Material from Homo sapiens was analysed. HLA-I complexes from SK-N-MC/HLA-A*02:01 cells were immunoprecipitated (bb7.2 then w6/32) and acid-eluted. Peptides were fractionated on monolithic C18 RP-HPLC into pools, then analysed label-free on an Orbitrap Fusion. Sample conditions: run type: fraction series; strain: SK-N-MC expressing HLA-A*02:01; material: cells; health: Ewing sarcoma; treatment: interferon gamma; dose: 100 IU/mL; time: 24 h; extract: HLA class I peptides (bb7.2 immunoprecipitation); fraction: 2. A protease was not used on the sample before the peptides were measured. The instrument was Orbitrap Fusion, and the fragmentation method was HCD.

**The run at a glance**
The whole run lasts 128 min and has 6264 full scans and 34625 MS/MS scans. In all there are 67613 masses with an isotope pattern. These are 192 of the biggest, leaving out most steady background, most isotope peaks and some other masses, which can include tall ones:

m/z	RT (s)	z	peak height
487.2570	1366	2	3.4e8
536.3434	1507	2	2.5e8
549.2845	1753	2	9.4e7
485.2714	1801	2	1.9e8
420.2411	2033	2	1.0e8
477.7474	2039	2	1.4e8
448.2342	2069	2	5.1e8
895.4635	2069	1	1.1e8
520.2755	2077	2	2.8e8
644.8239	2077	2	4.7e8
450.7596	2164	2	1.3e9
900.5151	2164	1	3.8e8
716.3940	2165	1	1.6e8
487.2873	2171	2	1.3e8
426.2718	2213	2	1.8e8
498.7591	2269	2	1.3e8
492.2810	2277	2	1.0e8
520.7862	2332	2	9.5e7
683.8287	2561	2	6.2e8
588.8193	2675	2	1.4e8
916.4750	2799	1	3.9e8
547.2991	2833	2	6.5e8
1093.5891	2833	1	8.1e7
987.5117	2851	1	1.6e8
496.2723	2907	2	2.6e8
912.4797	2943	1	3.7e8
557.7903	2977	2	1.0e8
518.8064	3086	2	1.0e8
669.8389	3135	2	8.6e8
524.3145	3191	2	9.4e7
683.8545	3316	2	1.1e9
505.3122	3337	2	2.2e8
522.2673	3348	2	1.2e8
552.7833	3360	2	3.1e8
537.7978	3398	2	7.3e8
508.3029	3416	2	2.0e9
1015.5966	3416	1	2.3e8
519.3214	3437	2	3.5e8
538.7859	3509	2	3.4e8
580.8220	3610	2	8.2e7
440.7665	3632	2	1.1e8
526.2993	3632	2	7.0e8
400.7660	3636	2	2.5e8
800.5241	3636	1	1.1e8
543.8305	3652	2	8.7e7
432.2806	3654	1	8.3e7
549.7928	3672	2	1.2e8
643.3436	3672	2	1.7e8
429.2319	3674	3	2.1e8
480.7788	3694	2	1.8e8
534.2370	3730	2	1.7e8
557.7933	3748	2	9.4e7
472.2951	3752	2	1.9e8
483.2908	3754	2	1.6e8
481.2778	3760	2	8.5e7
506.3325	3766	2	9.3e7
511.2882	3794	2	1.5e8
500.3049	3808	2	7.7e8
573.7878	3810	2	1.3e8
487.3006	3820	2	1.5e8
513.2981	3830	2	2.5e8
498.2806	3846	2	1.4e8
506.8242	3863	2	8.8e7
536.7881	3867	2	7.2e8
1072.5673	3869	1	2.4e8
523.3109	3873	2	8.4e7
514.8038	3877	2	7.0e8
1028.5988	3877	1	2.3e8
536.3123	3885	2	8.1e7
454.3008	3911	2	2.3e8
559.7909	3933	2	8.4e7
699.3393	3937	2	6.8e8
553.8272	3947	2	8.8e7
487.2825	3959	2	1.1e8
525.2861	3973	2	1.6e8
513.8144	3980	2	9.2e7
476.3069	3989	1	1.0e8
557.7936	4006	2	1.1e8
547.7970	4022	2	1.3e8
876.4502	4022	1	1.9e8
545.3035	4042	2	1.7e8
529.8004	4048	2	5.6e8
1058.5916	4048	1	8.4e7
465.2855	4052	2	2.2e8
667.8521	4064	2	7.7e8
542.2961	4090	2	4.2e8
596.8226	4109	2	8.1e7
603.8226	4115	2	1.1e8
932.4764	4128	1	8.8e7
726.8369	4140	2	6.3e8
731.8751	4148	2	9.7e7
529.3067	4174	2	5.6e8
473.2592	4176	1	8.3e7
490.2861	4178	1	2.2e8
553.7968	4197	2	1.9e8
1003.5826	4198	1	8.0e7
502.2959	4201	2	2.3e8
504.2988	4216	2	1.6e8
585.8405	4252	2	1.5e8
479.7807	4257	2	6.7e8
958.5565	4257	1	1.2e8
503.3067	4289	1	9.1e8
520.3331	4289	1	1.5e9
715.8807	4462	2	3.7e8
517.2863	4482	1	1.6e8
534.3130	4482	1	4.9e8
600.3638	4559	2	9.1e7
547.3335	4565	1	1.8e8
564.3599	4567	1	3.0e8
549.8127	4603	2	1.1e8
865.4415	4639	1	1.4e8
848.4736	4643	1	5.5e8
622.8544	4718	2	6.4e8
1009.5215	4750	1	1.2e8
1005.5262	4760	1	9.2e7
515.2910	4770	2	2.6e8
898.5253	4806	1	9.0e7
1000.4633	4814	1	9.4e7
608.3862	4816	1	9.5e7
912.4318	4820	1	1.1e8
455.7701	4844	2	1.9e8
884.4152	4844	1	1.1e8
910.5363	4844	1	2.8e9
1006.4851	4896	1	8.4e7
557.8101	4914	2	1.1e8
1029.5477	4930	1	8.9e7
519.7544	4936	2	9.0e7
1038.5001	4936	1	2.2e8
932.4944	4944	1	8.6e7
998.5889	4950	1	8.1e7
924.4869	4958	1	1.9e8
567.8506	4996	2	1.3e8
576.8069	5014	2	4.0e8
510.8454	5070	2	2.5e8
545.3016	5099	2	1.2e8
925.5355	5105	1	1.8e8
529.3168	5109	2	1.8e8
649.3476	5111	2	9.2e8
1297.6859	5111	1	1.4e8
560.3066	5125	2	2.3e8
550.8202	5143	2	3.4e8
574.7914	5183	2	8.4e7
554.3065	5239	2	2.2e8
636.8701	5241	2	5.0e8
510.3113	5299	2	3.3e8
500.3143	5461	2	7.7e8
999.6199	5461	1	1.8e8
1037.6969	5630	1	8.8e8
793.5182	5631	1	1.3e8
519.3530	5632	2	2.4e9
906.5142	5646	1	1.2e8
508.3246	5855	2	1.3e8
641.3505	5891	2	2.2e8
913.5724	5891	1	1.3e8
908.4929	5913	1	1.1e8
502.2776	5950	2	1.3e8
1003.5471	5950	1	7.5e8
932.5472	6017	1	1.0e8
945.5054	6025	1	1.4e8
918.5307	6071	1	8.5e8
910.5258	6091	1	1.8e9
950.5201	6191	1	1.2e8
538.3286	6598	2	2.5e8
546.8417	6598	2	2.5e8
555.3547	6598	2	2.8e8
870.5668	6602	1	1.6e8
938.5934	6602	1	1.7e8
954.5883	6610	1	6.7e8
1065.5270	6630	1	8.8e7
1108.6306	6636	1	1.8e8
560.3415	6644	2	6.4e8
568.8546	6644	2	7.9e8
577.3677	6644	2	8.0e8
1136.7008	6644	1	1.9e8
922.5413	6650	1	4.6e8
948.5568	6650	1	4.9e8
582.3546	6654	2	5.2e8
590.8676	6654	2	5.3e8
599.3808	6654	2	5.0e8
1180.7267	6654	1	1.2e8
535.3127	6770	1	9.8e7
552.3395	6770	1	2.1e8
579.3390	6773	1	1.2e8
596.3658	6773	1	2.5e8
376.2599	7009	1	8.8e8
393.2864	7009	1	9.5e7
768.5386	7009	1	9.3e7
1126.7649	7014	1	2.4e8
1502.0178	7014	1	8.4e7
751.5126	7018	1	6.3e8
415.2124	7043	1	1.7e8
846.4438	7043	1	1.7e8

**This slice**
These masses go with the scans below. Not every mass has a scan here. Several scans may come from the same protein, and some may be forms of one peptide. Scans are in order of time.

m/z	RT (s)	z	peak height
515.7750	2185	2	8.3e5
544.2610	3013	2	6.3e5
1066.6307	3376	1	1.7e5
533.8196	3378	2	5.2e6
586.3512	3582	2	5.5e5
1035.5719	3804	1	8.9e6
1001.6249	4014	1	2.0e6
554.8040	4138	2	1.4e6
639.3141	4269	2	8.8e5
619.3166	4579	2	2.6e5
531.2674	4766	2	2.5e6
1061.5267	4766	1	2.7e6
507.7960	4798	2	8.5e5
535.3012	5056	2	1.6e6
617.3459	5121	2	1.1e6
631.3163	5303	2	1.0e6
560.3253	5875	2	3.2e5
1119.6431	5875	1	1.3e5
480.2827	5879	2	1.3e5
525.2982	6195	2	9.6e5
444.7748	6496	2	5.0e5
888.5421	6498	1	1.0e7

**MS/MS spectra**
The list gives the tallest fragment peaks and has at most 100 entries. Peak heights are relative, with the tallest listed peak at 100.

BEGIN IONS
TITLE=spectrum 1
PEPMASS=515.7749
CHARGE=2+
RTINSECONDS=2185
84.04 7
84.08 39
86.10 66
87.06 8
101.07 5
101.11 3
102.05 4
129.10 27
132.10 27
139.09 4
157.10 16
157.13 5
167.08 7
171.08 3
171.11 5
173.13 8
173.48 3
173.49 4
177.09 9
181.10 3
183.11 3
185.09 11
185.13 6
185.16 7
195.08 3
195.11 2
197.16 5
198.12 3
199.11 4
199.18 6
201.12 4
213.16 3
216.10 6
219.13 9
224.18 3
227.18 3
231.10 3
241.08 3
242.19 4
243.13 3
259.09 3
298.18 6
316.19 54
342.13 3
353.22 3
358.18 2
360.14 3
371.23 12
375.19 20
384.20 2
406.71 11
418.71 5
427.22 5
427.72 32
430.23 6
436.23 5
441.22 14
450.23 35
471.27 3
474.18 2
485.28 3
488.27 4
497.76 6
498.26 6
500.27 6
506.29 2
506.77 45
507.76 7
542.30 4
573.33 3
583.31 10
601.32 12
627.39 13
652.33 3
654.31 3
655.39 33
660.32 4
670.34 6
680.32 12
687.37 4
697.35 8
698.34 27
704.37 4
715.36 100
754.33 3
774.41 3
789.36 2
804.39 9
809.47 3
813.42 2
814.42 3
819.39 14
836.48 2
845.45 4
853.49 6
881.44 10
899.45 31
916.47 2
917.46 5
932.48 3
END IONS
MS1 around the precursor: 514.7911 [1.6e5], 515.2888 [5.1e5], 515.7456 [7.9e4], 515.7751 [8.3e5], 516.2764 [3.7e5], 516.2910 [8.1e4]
Peptide matches: {"KIEETNPSL": "near certain, 99%"}
Protein: Sacsin (SACS, Q9NZJ4)
Marked peaks:
imm. E-H2O 84.04
imm. K-NH3 84.08
imm. L/I 86.10
imm. N 87.06
a1+ 101.11
imm. E 102.05
y1+ 132.10
int. PS-CO 157.10
int. PS-H2O 167.08
int. PS 185.09
y2-H2O+ 201.12
int. TN 216.10
y2+ 219.13
b2-H2O+ 224.18
int. ET 231.10
int. EE-H2O 241.08
b2+ 242.19
int. IE 243.13
int. EE 259.09
y3-H2O+ 298.18
y3+ 316.19
int. EET-H2O 342.13
b3-H2O+ 353.22
b6++ 358.18
int. EET 360.14
b3+ 371.23
b7++ 406.71
y4+ 430.23
b8-H2O++ 441.22
b8++ 450.23
int. EETN 474.18
b4+ 500.27
precursor-H2O++ 506.77
a5+ 573.33
b5-H2O+ 583.31
b5+ 601.32
y6+ 660.32
a6+ 687.37
b6-H2O+ 697.35
b6-NH3+ 698.34
b6+ 715.36
y7+ 789.36
b8-H2O+ 881.44
b8+ 899.45
Looks chimeric with: VLDARGSNSL [z=2] - b2+ 213.16, y7+ 704.37, b8+ 813.42, y8+ 819.39, y9+ 932.48

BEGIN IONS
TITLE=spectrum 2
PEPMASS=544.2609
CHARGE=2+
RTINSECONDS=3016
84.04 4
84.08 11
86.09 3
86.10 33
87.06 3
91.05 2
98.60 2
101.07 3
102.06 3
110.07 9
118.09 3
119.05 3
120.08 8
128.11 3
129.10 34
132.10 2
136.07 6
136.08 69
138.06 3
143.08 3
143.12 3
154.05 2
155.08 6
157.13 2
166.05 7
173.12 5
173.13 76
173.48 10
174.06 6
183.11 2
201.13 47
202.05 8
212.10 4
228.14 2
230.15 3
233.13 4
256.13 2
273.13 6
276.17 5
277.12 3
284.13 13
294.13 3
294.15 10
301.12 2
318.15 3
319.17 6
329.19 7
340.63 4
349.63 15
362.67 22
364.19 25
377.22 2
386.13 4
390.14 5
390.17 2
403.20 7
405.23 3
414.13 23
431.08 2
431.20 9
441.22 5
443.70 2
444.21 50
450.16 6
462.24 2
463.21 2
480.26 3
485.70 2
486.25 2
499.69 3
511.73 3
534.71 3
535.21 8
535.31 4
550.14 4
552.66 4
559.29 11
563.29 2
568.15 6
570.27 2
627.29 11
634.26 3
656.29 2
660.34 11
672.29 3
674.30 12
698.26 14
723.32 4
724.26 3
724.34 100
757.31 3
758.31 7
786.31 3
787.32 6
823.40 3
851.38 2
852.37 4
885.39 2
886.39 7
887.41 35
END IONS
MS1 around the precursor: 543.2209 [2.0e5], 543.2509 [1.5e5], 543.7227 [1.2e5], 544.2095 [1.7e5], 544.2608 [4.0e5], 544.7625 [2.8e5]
Peptide matches: {"SIYPGEFKM(ox)": "near certain, 99%"}
Protein: Enhancer of polycomb homolog 1 (EPC1, Q9H2F5)
Marked peaks:
imm. E-H2O 84.04
imm. K-NH3 84.08
imm. L/I 86.10
imm. E 102.06
imm. F 120.08
imm. Y 136.08
int. PG 155.08
y1+ 166.05
a2+ 173.13
b2-H2O+ 183.11
b2+ 201.13
y2-CH4SO+ 230.15
int. FK 276.17
y2-NH3+ 277.12
int. PGE 284.13
y2+ 294.15
int. YPG 318.15
y6++ 362.67
b3+ 364.19
y3-CH4SO+ 377.22
int. PGEF 431.20
y3+ 441.22
y7++ 444.21
int. PGEFK 559.29
y5-CH4SO+ 563.29
y4+ 570.27
y5+ 627.29
y6-CH4SO+ 660.34
y6+ 724.34
y7+ 887.41

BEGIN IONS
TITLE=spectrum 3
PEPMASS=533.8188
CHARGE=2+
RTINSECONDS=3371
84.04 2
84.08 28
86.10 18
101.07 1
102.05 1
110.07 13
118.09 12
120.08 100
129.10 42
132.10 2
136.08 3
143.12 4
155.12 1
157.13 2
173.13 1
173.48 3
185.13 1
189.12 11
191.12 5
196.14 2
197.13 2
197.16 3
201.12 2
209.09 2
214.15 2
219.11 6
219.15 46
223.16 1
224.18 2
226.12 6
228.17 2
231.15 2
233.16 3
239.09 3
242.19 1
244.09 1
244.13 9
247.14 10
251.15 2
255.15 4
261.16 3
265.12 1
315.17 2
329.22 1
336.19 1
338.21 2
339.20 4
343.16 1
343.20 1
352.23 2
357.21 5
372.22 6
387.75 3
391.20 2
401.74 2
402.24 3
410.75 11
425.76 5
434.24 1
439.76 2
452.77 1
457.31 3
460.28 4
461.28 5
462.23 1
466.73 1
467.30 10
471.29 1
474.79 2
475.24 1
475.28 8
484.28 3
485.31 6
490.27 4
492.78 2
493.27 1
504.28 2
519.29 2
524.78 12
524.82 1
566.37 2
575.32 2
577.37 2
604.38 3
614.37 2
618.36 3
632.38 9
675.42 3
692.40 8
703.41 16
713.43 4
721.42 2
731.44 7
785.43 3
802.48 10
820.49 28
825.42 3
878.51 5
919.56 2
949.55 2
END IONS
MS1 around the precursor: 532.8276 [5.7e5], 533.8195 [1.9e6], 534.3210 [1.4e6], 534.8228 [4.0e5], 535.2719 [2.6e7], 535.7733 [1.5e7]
Peptide matches: {"FVKDKIFAV": "near certain, 99%"}
Protein: Kelch-like protein 7 (KLHL7, Q8IXQ5)
Marked peaks:
imm. K-NH3 84.08
imm. L/I 86.10
y1+ 118.09
imm. F 120.08
y2+ 189.12
int. FA-CO 191.12
int. FA 219.11
a2+ 219.15
int. VK 228.17
int. IF-CO 233.16
int. KI 242.19
int. KD 244.13
b2+ 247.14
int. IF 261.16
y3+ 336.19
int. VKD 343.20
int. DKI 357.21
int. KDK 372.22
y7-H2O++ 401.74
y7-NH3++ 402.24
y7++ 410.75
b7++ 439.76
y8++ 460.28
int. VKDK 471.29
b8++ 475.28
int. KDKI 485.31
b4+ 490.27
int. DKIF 504.28
precursor-H2O++ 524.82
y5+ 577.37
b5+ 618.36
y6+ 692.40
b6-H2O+ 713.43
b6+ 731.44
y7-H2O+ 802.48
y7+ 820.49
b7+ 878.51
y8+ 919.56
b8+ 949.55

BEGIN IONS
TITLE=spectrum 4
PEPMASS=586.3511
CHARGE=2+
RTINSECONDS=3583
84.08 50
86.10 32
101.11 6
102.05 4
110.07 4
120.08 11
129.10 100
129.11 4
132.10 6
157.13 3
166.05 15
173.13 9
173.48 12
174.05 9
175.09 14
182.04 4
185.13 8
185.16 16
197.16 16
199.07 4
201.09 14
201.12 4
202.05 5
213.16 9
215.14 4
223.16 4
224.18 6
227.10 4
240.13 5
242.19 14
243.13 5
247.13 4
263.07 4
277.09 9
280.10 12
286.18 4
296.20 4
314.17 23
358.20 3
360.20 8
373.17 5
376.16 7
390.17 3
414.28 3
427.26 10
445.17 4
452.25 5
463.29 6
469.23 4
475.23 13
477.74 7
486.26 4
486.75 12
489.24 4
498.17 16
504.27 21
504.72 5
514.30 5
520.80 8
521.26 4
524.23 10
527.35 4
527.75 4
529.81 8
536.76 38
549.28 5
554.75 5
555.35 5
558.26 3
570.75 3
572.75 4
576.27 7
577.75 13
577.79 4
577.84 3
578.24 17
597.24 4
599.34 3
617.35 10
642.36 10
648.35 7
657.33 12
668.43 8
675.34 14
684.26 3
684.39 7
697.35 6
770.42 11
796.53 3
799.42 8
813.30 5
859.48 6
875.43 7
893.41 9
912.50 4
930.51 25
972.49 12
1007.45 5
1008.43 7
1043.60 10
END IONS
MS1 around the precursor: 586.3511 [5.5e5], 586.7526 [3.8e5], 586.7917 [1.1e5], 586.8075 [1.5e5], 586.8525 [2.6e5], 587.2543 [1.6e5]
Peptide matches: {"KIAEIIKEDL": "near certain, 99%"}
Protein: Testis-specific Y-encoded-like protein 1 (TSPYL1, Q9H0U9)
Marked peaks:
imm. K-NH3 84.08
imm. L/I 86.10
a1+ 101.11
imm. E 102.05
y1+ 132.10
b2-H2O+ 224.18
b2+ 242.19
y2+ 247.13
b3-NH3+ 296.20
b8++ 463.29
y4-H2O+ 486.26
y4+ 504.27
b9++ 520.80
a5+ 527.35
b5+ 555.35
precursor-NH3++ 577.84
y5-H2O+ 599.34
y5+ 617.35
b6+ 668.43
b7+ 796.53
y7+ 859.48
y8-H2O+ 912.50
y8+ 930.51
y9+ 1043.60

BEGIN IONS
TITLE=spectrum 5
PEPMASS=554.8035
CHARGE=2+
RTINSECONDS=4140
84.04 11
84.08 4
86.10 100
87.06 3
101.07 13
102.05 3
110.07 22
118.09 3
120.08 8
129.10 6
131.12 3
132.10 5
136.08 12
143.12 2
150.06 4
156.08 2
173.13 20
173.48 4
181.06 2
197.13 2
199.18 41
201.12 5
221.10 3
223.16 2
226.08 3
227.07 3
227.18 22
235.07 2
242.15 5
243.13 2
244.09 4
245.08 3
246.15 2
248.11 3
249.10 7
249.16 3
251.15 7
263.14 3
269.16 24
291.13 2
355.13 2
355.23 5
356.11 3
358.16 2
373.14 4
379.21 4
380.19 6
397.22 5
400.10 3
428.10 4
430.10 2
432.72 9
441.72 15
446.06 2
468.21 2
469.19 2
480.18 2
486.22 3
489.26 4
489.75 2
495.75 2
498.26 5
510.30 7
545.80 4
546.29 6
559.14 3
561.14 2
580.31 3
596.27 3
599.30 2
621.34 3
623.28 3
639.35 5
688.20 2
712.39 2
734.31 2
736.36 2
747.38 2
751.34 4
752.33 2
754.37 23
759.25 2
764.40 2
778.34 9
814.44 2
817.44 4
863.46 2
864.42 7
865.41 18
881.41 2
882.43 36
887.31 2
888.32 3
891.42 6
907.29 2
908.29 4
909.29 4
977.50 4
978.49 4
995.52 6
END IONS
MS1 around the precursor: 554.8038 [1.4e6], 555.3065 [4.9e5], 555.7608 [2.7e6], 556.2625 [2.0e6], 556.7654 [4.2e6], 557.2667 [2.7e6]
Peptide matches: {"LLQDELQHL": "near certain, 99%"}
Protein: Sacsin (SACS, Q9NZJ4)
Marked peaks:
imm. E-H2O 84.04
imm. L/I 86.10
imm. Q 101.07
imm. E 102.05
imm. H 110.07
y1+ 132.10
a2+ 199.18
int. DE-H2O 227.07
b2+ 227.18
int. LQ 242.15
int. EL 243.13
int. QD 244.09
int. DE 245.08
y2-H2O+ 251.15
y2+ 269.16
int. QDE-H2O 355.13
b3+ 355.23
int. DEL 358.16
int. QDE 373.14
y3-H2O+ 379.21
y3-NH3+ 380.19
y3+ 397.22
y7-H2O++ 432.72
y7++ 441.72
int. LQDE 486.22
b8++ 489.26
y8-NH3++ 489.75
y8++ 498.26
y4+ 510.30
precursor-H2O++ 545.80
precursor-NH3++ 546.29
b5+ 599.30
y5-H2O+ 621.34
y5+ 639.35
b6+ 712.39
y6-H2O+ 736.36
y6+ 754.37
y7-H2O+ 864.42
y7-NH3+ 865.41
y7+ 882.43
b8+ 977.50
y8-NH3+ 978.49
y8+ 995.52

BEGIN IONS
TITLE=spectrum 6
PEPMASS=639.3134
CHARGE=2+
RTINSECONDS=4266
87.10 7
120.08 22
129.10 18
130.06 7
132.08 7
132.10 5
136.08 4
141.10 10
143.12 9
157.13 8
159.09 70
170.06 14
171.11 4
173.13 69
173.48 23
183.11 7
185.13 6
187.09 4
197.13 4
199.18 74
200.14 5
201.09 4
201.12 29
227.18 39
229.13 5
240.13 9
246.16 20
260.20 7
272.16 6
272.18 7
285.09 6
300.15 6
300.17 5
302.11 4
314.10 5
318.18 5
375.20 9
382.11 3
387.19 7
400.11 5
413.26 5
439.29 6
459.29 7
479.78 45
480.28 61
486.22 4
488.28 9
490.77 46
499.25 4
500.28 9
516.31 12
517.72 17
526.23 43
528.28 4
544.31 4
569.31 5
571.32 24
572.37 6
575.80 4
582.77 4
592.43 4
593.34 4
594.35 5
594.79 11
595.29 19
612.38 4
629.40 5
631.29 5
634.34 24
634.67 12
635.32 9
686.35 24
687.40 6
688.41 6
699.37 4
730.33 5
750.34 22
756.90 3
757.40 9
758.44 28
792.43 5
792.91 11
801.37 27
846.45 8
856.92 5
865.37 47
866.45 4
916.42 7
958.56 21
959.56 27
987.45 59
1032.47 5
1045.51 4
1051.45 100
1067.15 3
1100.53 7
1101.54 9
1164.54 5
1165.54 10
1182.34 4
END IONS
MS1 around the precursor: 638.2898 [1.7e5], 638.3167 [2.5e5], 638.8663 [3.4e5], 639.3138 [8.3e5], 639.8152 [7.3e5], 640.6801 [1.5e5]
Peptide matches: {"ILWDDM(ox)LERA": "near certain, 99%"}
Protein: Sacsin (SACS, Q9NZJ4)
Marked peaks:
imm. W 159.09
a2+ 199.18
b2+ 227.18
y2-NH3+ 229.13
y2+ 246.16
y3+ 375.20
b3+ 413.26
y4+ 488.28
y8-NH3++ 517.72
y8++ 526.23
b4+ 528.28
y5-CH4SO+ 571.32
y9++ 582.77
b9++ 594.79
y5+ 635.32
y6-CH4SO+ 686.35
y6+ 750.34
y7-CH4SO+ 801.37
y7+ 865.37
y8-CH4SO+ 987.45
b8+ 1032.47
y8+ 1051.45
y9-CH4SO+ 1100.53
y9-CH4SO+ M+1 1101.54
y9+ 1164.54

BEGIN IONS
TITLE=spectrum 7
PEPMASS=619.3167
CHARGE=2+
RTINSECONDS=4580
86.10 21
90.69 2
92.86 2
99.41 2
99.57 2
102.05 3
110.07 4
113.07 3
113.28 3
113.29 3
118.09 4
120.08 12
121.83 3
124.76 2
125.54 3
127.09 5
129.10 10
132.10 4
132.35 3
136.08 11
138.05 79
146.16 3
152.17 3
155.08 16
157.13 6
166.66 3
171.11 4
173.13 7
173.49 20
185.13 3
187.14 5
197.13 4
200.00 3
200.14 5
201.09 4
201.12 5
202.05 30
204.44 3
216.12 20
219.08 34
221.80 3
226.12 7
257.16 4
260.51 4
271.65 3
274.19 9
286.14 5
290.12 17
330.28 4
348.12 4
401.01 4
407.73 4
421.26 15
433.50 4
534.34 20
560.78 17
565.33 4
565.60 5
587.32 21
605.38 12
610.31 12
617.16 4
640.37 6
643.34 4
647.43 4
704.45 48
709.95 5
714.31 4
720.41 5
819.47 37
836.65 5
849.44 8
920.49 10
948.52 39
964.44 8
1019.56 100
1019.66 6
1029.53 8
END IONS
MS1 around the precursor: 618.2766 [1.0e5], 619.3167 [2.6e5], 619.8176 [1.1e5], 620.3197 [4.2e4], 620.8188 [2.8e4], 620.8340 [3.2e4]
Peptide matches: {"AM(ox)AEDGLLFRV": "near certain, 99%"}
Protein: Cationic amino acid transporter 3 (SLC7A3, Q8WY07)
Marked peaks:
imm. L/I 86.10
imm. E 102.05
y1+ 118.09
imm. F 120.08
b2-CH4SO+ 155.08
int. GL 171.11
int. AE 201.09
b2+ 219.08
b3-CH4SO+ 226.12
y2-NH3+ 257.16
y2+ 274.19
int. DGL 286.14
b3+ 290.12
int. M(ox)AE 348.12
y3+ 421.26
y4+ 534.34
b10++ 560.78
precursor-CH4SO++ 587.32
precursor-H2O++ 610.31
y5+ 647.43
y6+ 704.45
y7+ 819.47
y8+ 948.52
b9+ 964.44
y9+ 1019.56

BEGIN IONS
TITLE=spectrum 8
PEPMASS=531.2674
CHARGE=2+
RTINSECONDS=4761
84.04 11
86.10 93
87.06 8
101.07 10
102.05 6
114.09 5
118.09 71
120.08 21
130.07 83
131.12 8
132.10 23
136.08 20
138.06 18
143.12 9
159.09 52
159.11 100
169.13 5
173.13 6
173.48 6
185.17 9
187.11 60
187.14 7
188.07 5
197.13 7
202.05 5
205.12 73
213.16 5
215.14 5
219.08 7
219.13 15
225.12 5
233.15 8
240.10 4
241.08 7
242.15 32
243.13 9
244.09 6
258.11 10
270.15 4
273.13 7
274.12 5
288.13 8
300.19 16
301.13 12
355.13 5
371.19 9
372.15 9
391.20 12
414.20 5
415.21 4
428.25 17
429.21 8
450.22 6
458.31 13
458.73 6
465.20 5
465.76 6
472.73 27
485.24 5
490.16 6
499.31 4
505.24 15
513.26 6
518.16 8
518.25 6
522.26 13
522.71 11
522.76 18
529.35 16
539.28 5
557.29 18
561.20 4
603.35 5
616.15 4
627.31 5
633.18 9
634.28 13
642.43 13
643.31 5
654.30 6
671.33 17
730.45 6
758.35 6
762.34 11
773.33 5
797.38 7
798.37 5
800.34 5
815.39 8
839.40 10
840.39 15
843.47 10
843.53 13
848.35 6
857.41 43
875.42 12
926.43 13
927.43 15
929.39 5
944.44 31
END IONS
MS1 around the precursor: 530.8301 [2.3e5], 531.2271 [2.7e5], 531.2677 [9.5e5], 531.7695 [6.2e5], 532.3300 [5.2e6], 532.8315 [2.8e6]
Peptide matches: {"SVLQENWSV": "near certain, 99%"}
Protein: Uncharacterized protein C5orf34 (C5orf34, Q96MH7)
Marked peaks:
imm. E-H2O 84.04
imm. L/I 86.10
imm. N 87.06
imm. Q 101.07
imm. E 102.05
y1+ 118.09
imm. W 159.09
a2+ 159.11
int. VL-CO 185.17
b2+ 187.11
y2+ 205.12
int. VL 213.16
int. QE-H2O 240.10
int. LQ 242.15
int. EN 244.09
int. QE 258.11
int. NW-CO 273.13
int. WS 274.12
b3+ 300.19
int. NW 301.13
int. LQE 371.19
int. QEN 372.15
y3+ 391.20
b4+ 428.25
int. LQEN 485.24
y4+ 505.24
precursor-H2O++ 522.26
precursor-NH3++ 522.76
b5-H2O+ 539.28
b5+ 557.29
y5+ 634.28
b6+ 671.33
y6+ 762.34
b7-H2O+ 839.40
b7-NH3+ 840.39
b7+ 857.41
y7+ 875.42
b8-H2O+ 926.43
b8-NH3+ 927.43
b8+ 944.44

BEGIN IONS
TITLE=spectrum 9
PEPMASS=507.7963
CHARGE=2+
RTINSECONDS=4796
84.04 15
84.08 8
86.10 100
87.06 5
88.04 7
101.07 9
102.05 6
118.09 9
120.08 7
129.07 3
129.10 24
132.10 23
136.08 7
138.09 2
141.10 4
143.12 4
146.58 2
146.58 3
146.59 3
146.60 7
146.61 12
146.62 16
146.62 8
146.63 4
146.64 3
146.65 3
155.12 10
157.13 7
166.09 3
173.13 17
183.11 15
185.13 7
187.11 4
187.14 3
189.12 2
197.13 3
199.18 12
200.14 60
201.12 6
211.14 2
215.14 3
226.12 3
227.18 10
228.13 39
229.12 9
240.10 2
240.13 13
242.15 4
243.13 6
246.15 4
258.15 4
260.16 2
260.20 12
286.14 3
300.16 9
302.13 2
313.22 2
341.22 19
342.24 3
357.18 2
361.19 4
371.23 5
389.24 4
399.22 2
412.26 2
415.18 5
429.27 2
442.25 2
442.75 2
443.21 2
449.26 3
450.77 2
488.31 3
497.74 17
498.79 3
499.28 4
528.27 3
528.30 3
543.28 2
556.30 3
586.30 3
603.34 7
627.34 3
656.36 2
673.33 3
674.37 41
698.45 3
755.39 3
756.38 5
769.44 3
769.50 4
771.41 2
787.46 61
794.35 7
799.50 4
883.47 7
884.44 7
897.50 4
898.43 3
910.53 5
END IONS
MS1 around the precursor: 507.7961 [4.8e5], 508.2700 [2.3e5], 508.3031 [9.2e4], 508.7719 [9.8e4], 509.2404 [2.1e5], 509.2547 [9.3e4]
Peptide matches: {"NLIADVEKL": "near certain, 99%"}
Protein: ELMO domain-containing protein 1 (ELMOD1, Q8N336)
Marked peaks:
imm. E-H2O 84.04
imm. K-NH3 84.08
imm. L/I 86.10
a1+ 87.06
imm. D 88.04
imm. E 102.05
y1+ 132.10
int. IA-CO 157.13
int. IA 185.13
int. LI-CO 199.18
a2+ 200.14
int. VE-CO 201.12
int. LI 227.18
b2+ 228.13
int. VE 229.12
int. EK-H2O 240.13
int. EK 258.15
y2+ 260.20
int. ADV 286.14
int. IAD 300.16
a3+ 313.22
b3+ 341.22
y3-H2O+ 371.23
y3+ 389.24
int. IADV 399.22
b4+ 412.26
int. ADVE 415.18
b8++ 442.25
y8++ 450.77
y4+ 488.31
precursor-H2O++ 498.79
precursor-NH3++ 499.28
y5+ 603.34
y6-H2O+ 656.36
y6+ 674.37
b7+ 755.39
y7-H2O+ 769.44
y7+ 787.46
Looks chimeric with: FVNPQSPLL [z=2] - y3+ 342.24, b3+ 361.19, y4+ 429.27, b5+ 586.30, b6+ 673.33, b8+ 883.47

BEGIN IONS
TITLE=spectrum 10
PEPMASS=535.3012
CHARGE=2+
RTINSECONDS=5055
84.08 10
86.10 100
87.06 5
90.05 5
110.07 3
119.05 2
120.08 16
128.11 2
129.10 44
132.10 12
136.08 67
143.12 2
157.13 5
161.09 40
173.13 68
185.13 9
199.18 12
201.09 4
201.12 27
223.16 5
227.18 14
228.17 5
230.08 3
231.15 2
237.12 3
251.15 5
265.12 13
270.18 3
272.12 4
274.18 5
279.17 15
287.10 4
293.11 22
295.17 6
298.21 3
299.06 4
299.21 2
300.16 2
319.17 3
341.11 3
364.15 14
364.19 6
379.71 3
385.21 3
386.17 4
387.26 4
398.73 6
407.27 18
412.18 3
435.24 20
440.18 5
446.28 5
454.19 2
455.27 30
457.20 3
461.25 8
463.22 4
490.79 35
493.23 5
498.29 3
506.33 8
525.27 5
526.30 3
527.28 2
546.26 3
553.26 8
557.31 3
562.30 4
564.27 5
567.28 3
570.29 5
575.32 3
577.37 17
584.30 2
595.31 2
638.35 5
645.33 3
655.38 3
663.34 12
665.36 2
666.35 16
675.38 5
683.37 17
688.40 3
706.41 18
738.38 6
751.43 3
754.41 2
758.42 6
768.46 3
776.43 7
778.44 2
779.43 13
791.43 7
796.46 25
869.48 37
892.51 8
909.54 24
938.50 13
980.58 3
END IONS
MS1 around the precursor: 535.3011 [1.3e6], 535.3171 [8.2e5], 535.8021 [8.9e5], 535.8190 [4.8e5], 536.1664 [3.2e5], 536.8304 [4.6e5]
Peptide matches: {"SLYEAVKFL": "near certain, 99%"}
Protein: Ubiquitin thioesterase otulin (OTULIN, Q96BN8)
Marked peaks:
imm. K-NH3 84.08
imm. L/I 86.10
imm. F 120.08
y1+ 132.10
imm. Y 136.08
a2+ 173.13
int. EA 201.09
b2+ 201.12
int. VK 228.17
int. YE-CO 265.12
y2+ 279.17
int. YE 293.11
int. AVK 299.21
int. EAV 300.16
int. YEA 364.15
b3+ 364.19
y3+ 407.27
y7++ 435.24
int. AVKF 446.28
int. YEAV 463.22
b4+ 493.23
y4+ 506.33
precursor-H2O++ 526.30
b5-H2O+ 546.26
b5+ 564.27
y5+ 577.37
b6-H2O+ 645.33
b6+ 663.34
y6-H2O+ 688.40
y6+ 706.41
b7+ 791.43
y7+ 869.48
b8+ 938.50

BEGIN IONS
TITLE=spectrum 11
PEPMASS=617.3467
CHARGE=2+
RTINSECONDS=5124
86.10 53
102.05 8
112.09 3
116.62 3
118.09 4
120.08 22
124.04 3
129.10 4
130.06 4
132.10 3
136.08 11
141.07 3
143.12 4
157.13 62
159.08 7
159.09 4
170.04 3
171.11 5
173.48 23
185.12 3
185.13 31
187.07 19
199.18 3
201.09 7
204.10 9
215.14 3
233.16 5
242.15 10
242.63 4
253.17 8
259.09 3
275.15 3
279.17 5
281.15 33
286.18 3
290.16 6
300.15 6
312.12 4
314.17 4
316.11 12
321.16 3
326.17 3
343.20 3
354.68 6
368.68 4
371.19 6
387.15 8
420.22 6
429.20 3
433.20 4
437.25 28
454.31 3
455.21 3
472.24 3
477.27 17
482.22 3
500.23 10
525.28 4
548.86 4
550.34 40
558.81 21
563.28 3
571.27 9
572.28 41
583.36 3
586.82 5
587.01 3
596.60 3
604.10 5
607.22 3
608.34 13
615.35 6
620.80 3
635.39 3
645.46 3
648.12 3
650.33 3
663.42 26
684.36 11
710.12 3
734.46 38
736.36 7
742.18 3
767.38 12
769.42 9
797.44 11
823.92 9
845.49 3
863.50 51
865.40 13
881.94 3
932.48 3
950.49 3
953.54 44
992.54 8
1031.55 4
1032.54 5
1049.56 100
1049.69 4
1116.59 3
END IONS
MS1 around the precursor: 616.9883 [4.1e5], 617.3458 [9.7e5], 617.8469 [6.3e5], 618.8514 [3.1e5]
Peptide matches: {"ALGEEALLRYV": "near certain, 99%"}
Protein: SEC14-like protein 1 (SEC14L1, Q92503)
Marked peaks:
imm. L/I 86.10
imm. E 102.05
imm. R-NH3 112.09
y1+ 118.09
imm. Y 136.08
int. LG-CO 143.12
a2+ 157.13
int. GE-CO 159.08
int. LG 171.11
b2+ 185.13
int. GE 187.07
int. EA 201.09
b3+ 242.15
int. EE 259.09
y2+ 281.15
int. LGE 300.15
int. EAL 314.17
int. GEE 316.11
a4+ 343.20
b4+ 371.19
int. GEEA 387.15
y3-NH3+ 420.22
int. LGEE 429.20
y3+ 437.25
int. ALLR 454.31
a5+ 472.24
b9++ 477.27
b5-H2O+ 482.22
b5+ 500.23
y9++ 525.28
y4+ 550.34
b10++ 558.81
b6+ 571.27
precursor-H2O++ 608.34
y5+ 663.42
b7+ 684.36
y6+ 734.46
b8+ 797.44
y7-H2O+ 845.49
y7+ 863.50
b9+ 953.54
y8+ 992.54
y9-H2O+ 1031.55
y9-NH3+ 1032.54
y9+ 1049.56

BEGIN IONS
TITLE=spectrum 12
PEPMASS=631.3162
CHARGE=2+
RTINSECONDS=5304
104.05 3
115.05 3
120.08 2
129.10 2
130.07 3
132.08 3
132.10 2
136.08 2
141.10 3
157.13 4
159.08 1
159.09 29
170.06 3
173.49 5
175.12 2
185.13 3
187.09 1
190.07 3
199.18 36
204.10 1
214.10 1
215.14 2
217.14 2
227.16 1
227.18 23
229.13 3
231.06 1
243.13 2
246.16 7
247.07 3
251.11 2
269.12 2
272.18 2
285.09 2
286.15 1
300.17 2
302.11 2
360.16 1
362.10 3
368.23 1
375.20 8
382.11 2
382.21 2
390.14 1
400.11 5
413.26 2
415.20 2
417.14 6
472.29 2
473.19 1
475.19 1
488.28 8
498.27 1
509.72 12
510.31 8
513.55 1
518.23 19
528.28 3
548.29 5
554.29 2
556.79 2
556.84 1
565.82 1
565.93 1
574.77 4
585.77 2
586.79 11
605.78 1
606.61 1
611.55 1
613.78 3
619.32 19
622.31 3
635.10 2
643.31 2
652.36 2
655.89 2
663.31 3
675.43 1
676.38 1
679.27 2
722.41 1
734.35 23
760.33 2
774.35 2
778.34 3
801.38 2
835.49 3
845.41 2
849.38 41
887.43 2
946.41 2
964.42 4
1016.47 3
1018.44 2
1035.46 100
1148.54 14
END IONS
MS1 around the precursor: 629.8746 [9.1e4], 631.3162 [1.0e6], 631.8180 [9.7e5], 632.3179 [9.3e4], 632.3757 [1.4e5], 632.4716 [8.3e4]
Compared with scan 6, this peptide measures about 15.99 Da lighter. The peaks in common include scan 6's b2+, b3+, b4+, y2+, y3+ and y4+. Shifted by that mass, divided by the ion's charge: scan 6's b8+ to 1016.47, b9++ to 586.79, y5+ to 619.32, y6+ to 734.35, y7+ to 849.38.
Peptide matches: {"ILWDDMLERA": "near certain, 99%"}
Protein: Sacsin (SACS, Q9NZJ4)
Marked peaks:
imm. M 104.05
imm. W 159.09
a2+ 199.18
int. LE-CO 215.14
b2+ 227.18
y2-NH3+ 229.13
int. DD 231.06
int. LE 243.13
y2+ 246.16
int. DM 247.07
int. LW-CO 272.18
int. ER 286.15
int. LW 300.17
int. WD 302.11
int. DML 360.16
int. DDM 362.10
y3+ 375.20
b3+ 413.26
int. LWD 415.20
int. WDD 417.14
int. DDML 475.19
y4+ 488.28
y8-NH3++ 509.72
y8++ 518.23
b4+ 528.28
y9++ 574.77
b9++ 586.79
y5+ 619.32
precursor-H2O++ 622.31
b5+ 643.31
y6+ 734.35
b6+ 774.35
y7+ 849.38
b7+ 887.43
b8+ 1016.47
y8+ 1035.46
y9+ 1148.54

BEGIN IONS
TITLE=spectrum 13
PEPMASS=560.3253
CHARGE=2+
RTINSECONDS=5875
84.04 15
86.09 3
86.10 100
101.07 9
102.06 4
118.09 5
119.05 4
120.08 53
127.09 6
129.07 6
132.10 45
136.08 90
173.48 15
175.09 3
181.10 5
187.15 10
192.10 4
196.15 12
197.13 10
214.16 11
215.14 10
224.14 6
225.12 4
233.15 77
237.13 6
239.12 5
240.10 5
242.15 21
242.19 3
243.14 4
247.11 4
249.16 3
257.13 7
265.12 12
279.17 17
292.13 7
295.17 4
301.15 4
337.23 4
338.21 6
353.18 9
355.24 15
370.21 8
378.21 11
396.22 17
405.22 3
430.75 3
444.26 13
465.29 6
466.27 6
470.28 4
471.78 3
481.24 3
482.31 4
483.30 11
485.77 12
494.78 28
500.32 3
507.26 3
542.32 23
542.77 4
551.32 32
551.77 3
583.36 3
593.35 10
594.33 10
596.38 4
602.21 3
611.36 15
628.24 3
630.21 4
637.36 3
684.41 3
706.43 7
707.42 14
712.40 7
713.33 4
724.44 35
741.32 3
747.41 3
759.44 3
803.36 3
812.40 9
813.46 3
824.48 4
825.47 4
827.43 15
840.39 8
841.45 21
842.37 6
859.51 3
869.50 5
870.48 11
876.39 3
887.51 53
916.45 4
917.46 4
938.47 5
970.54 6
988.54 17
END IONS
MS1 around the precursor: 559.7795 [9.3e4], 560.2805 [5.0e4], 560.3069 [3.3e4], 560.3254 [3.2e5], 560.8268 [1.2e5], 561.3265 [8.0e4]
Peptide matches: {"QLLQQLYTL": "near certain, 99%"}
Protein: Zinc finger and BTB domain-containing protein 40 (ZBTB40, Q9NUA8)
Marked peaks:
imm. Q-NH3 84.04
imm. L/I 86.10
a1+ 101.07
y1+ 132.10
imm. Y 136.08
a2+ 214.16
y2-H2O+ 215.14
b2-H2O+ 224.14
b2-NH3+ 225.12
y2+ 233.15
int. YT-CO 237.13
b2+ 242.15
int. YT-H2O 247.11
int. QQ 257.13
int. YT 265.12
b3-H2O+ 337.23
b3-NH3+ 338.21
b3+ 355.24
int. LQQ 370.21
y3-H2O+ 378.21
y3+ 396.22
int. QLY 405.22
b4-H2O+ 465.29
b4-NH3+ 466.27
b4+ 483.30
precursor-H2O++ 551.32
a5+ 583.36
b5-H2O+ 593.35
b5-NH3+ 594.33
b5+ 611.36
y5+ 637.36
b6-H2O+ 706.43
b6-NH3+ 707.42
b6+ 724.44
y6-H2O+ 747.41
a7+ 859.51
b7-H2O+ 869.50
b7-NH3+ 870.48
b7+ 887.51
b8-H2O+ 970.54
b8+ 988.54

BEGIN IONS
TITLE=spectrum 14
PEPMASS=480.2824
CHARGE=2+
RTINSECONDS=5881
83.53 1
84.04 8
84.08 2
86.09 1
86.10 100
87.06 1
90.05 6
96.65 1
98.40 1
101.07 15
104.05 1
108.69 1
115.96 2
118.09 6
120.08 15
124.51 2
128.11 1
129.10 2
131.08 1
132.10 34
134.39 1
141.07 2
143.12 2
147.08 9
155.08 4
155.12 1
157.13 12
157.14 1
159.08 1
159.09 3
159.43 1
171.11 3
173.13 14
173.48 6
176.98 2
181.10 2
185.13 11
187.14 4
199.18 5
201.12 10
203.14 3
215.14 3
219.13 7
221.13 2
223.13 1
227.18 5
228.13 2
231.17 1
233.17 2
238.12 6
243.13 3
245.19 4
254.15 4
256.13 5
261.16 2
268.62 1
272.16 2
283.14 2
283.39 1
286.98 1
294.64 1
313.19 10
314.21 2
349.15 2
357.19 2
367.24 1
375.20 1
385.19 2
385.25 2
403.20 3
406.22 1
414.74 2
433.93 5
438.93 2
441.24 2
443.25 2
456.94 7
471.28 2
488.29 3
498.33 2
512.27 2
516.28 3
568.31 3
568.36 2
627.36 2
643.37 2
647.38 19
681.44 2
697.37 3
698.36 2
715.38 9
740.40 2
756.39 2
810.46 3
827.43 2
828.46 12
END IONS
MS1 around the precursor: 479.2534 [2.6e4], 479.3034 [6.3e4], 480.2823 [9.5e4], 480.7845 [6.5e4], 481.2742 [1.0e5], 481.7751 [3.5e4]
Peptide matches: no reliable match

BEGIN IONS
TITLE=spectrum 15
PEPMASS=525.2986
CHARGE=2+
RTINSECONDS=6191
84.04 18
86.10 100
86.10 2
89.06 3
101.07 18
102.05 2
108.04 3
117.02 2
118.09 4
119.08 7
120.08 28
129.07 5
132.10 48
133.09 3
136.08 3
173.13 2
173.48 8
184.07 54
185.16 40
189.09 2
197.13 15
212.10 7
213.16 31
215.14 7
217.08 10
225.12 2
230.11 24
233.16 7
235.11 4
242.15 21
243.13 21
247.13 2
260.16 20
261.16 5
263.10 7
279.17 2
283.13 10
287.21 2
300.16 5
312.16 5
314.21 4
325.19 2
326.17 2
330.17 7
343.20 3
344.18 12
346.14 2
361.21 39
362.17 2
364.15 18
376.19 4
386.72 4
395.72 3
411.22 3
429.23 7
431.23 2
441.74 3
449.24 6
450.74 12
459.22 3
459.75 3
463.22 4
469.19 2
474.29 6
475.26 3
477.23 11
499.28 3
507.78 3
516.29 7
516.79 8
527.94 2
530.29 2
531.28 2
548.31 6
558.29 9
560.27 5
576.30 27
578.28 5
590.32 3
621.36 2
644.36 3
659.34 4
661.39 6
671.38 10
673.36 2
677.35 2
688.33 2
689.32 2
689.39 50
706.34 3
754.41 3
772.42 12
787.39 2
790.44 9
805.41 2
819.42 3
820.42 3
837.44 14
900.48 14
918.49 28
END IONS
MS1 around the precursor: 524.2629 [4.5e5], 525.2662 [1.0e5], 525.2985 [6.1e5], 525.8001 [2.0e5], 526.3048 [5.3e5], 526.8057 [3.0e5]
Peptide matches: {"EISVFLTQL": "likely, 65%", "EISVFLQTL": "long shot, 10%", "something unlisted": "long shot, 25%"}
The order of two neighbouring residues is in doubt.
Marked peaks, taking the likeliest candidate:
imm. E-H2O 84.04
imm. L/I 86.10
imm. Q 101.07
a1+ 102.05
imm. F 120.08
y1+ 132.10
int. TQ-H2O 212.10
a2+ 215.14
b2-H2O+ 225.12
int. TQ 230.11
int. FL-CO 233.16
y2-H2O+ 242.15
b2+ 243.13
y2+ 260.16
int. FL 261.16
b3-H2O+ 312.16
b3+ 330.17
y3-H2O+ 343.20
y3-NH3+ 344.18
y3+ 361.21
b4-H2O+ 411.22
b4+ 429.23
y4+ 474.29
precursor-H2O++ 516.29
precursor-H2O++ M+1 516.79
a5+ 548.31
b5-H2O+ 558.29
b5+ 576.30
y5+ 621.36
a6+ 661.39
b6-H2O+ 671.38
b6+ 689.39
b7-H2O+ 772.42
b7+ 790.44
b8-H2O+ 900.48
b8+ 918.49

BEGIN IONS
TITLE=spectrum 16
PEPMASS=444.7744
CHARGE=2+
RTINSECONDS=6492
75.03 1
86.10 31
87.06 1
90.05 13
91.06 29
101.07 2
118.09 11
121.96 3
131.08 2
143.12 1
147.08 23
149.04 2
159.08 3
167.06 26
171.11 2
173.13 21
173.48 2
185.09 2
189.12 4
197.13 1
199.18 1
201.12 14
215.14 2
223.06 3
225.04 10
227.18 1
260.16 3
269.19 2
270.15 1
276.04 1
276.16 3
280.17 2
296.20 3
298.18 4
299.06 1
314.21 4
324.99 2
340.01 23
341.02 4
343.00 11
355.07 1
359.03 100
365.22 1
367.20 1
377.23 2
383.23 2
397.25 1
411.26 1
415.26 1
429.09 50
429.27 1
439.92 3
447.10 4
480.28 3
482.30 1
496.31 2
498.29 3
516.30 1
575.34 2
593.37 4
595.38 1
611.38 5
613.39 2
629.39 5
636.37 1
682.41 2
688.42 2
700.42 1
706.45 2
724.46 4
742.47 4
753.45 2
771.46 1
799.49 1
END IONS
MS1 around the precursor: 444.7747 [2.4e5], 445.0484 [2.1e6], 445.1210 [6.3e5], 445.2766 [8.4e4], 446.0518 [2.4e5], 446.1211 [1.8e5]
Peptide matches: {"SLLTTLIGA": "very likely, 95%"}
Protein: Fanconi anemia group M protein (FANCM, Q8IYD8)
Marked peaks:
imm. L/I 86.10
y1+ 90.05
y2+ 147.08
a2+ 173.13
b2+ 201.12
y3+ 260.16
b3-H2O+ 296.20
b3+ 314.21
b4-H2O+ 397.25
b4+ 415.26
int. LLTT 429.27
b5-H2O+ 498.29
b5+ 516.30
y6+ 575.34
b6-H2O+ 611.38
b6+ 629.39
y7+ 688.42
b7-H2O+ 724.46
b7+ 742.47
b8+ 799.49
Looks chimeric with: SLLSLVSAV [z=2] - y1+ 118.09, y2+ 189.12, y3+ 276.16, b6+ 613.39, b7+ 700.42, b8+ 771.46

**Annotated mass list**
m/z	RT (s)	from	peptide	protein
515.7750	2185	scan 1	KIEETNPSL	SACS
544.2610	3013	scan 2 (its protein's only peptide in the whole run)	SIYPGEFKM(ox)	EPC1 (rests on one peptide)
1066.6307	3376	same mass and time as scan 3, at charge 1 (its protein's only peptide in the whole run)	FVKDKIFAV	KLHL7 (rests on one peptide)
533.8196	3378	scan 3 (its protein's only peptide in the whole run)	FVKDKIFAV	KLHL7 (rests on one peptide)
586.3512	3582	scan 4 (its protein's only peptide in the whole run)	KIAEIIKEDL	TSPYL1 (rests on one peptide)
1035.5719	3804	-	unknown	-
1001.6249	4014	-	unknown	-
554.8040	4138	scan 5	LLQDELQHL	SACS
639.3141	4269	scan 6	ILWDDM(ox)LERA	SACS
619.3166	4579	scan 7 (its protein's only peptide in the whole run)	AM(ox)AEDGLLFRV	SLC7A3 (rests on one peptide)
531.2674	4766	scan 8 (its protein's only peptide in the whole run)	SVLQENWSV	C5orf34 (rests on one peptide)
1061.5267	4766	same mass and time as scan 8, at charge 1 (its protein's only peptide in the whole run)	SVLQENWSV	C5orf34 (rests on one peptide)
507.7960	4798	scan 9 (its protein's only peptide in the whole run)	NLIADVEKL	ELMOD1 (rests on one peptide)
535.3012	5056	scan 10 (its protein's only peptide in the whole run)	SLYEAVKFL	OTULIN (rests on one peptide)
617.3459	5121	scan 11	ALGEEALLRYV	SEC14L1
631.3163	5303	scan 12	ILWDDMLERA	SACS
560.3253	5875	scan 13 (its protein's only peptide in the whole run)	QLLQQLYTL	ZBTB40 (rests on one peptide)
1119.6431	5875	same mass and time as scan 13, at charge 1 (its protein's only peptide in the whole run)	QLLQQLYTL	ZBTB40 (rests on one peptide)
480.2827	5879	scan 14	unknown	-
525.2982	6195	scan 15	EISVFLTQL (uncertain)	-
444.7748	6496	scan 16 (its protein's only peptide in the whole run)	SLLTTLIGA	FANCM (rests on one peptide)
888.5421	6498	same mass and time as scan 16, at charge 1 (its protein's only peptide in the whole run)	SLLTTLIGA	FANCM (rests on one peptide)

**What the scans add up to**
- Scans 1, 5, 6 and 12: 3 peptides of Sacsin (SACS, Q9NZJ4). These scans cover residues 1699-1707, 2158-2167 and 3030-3038 of its 4579 residues.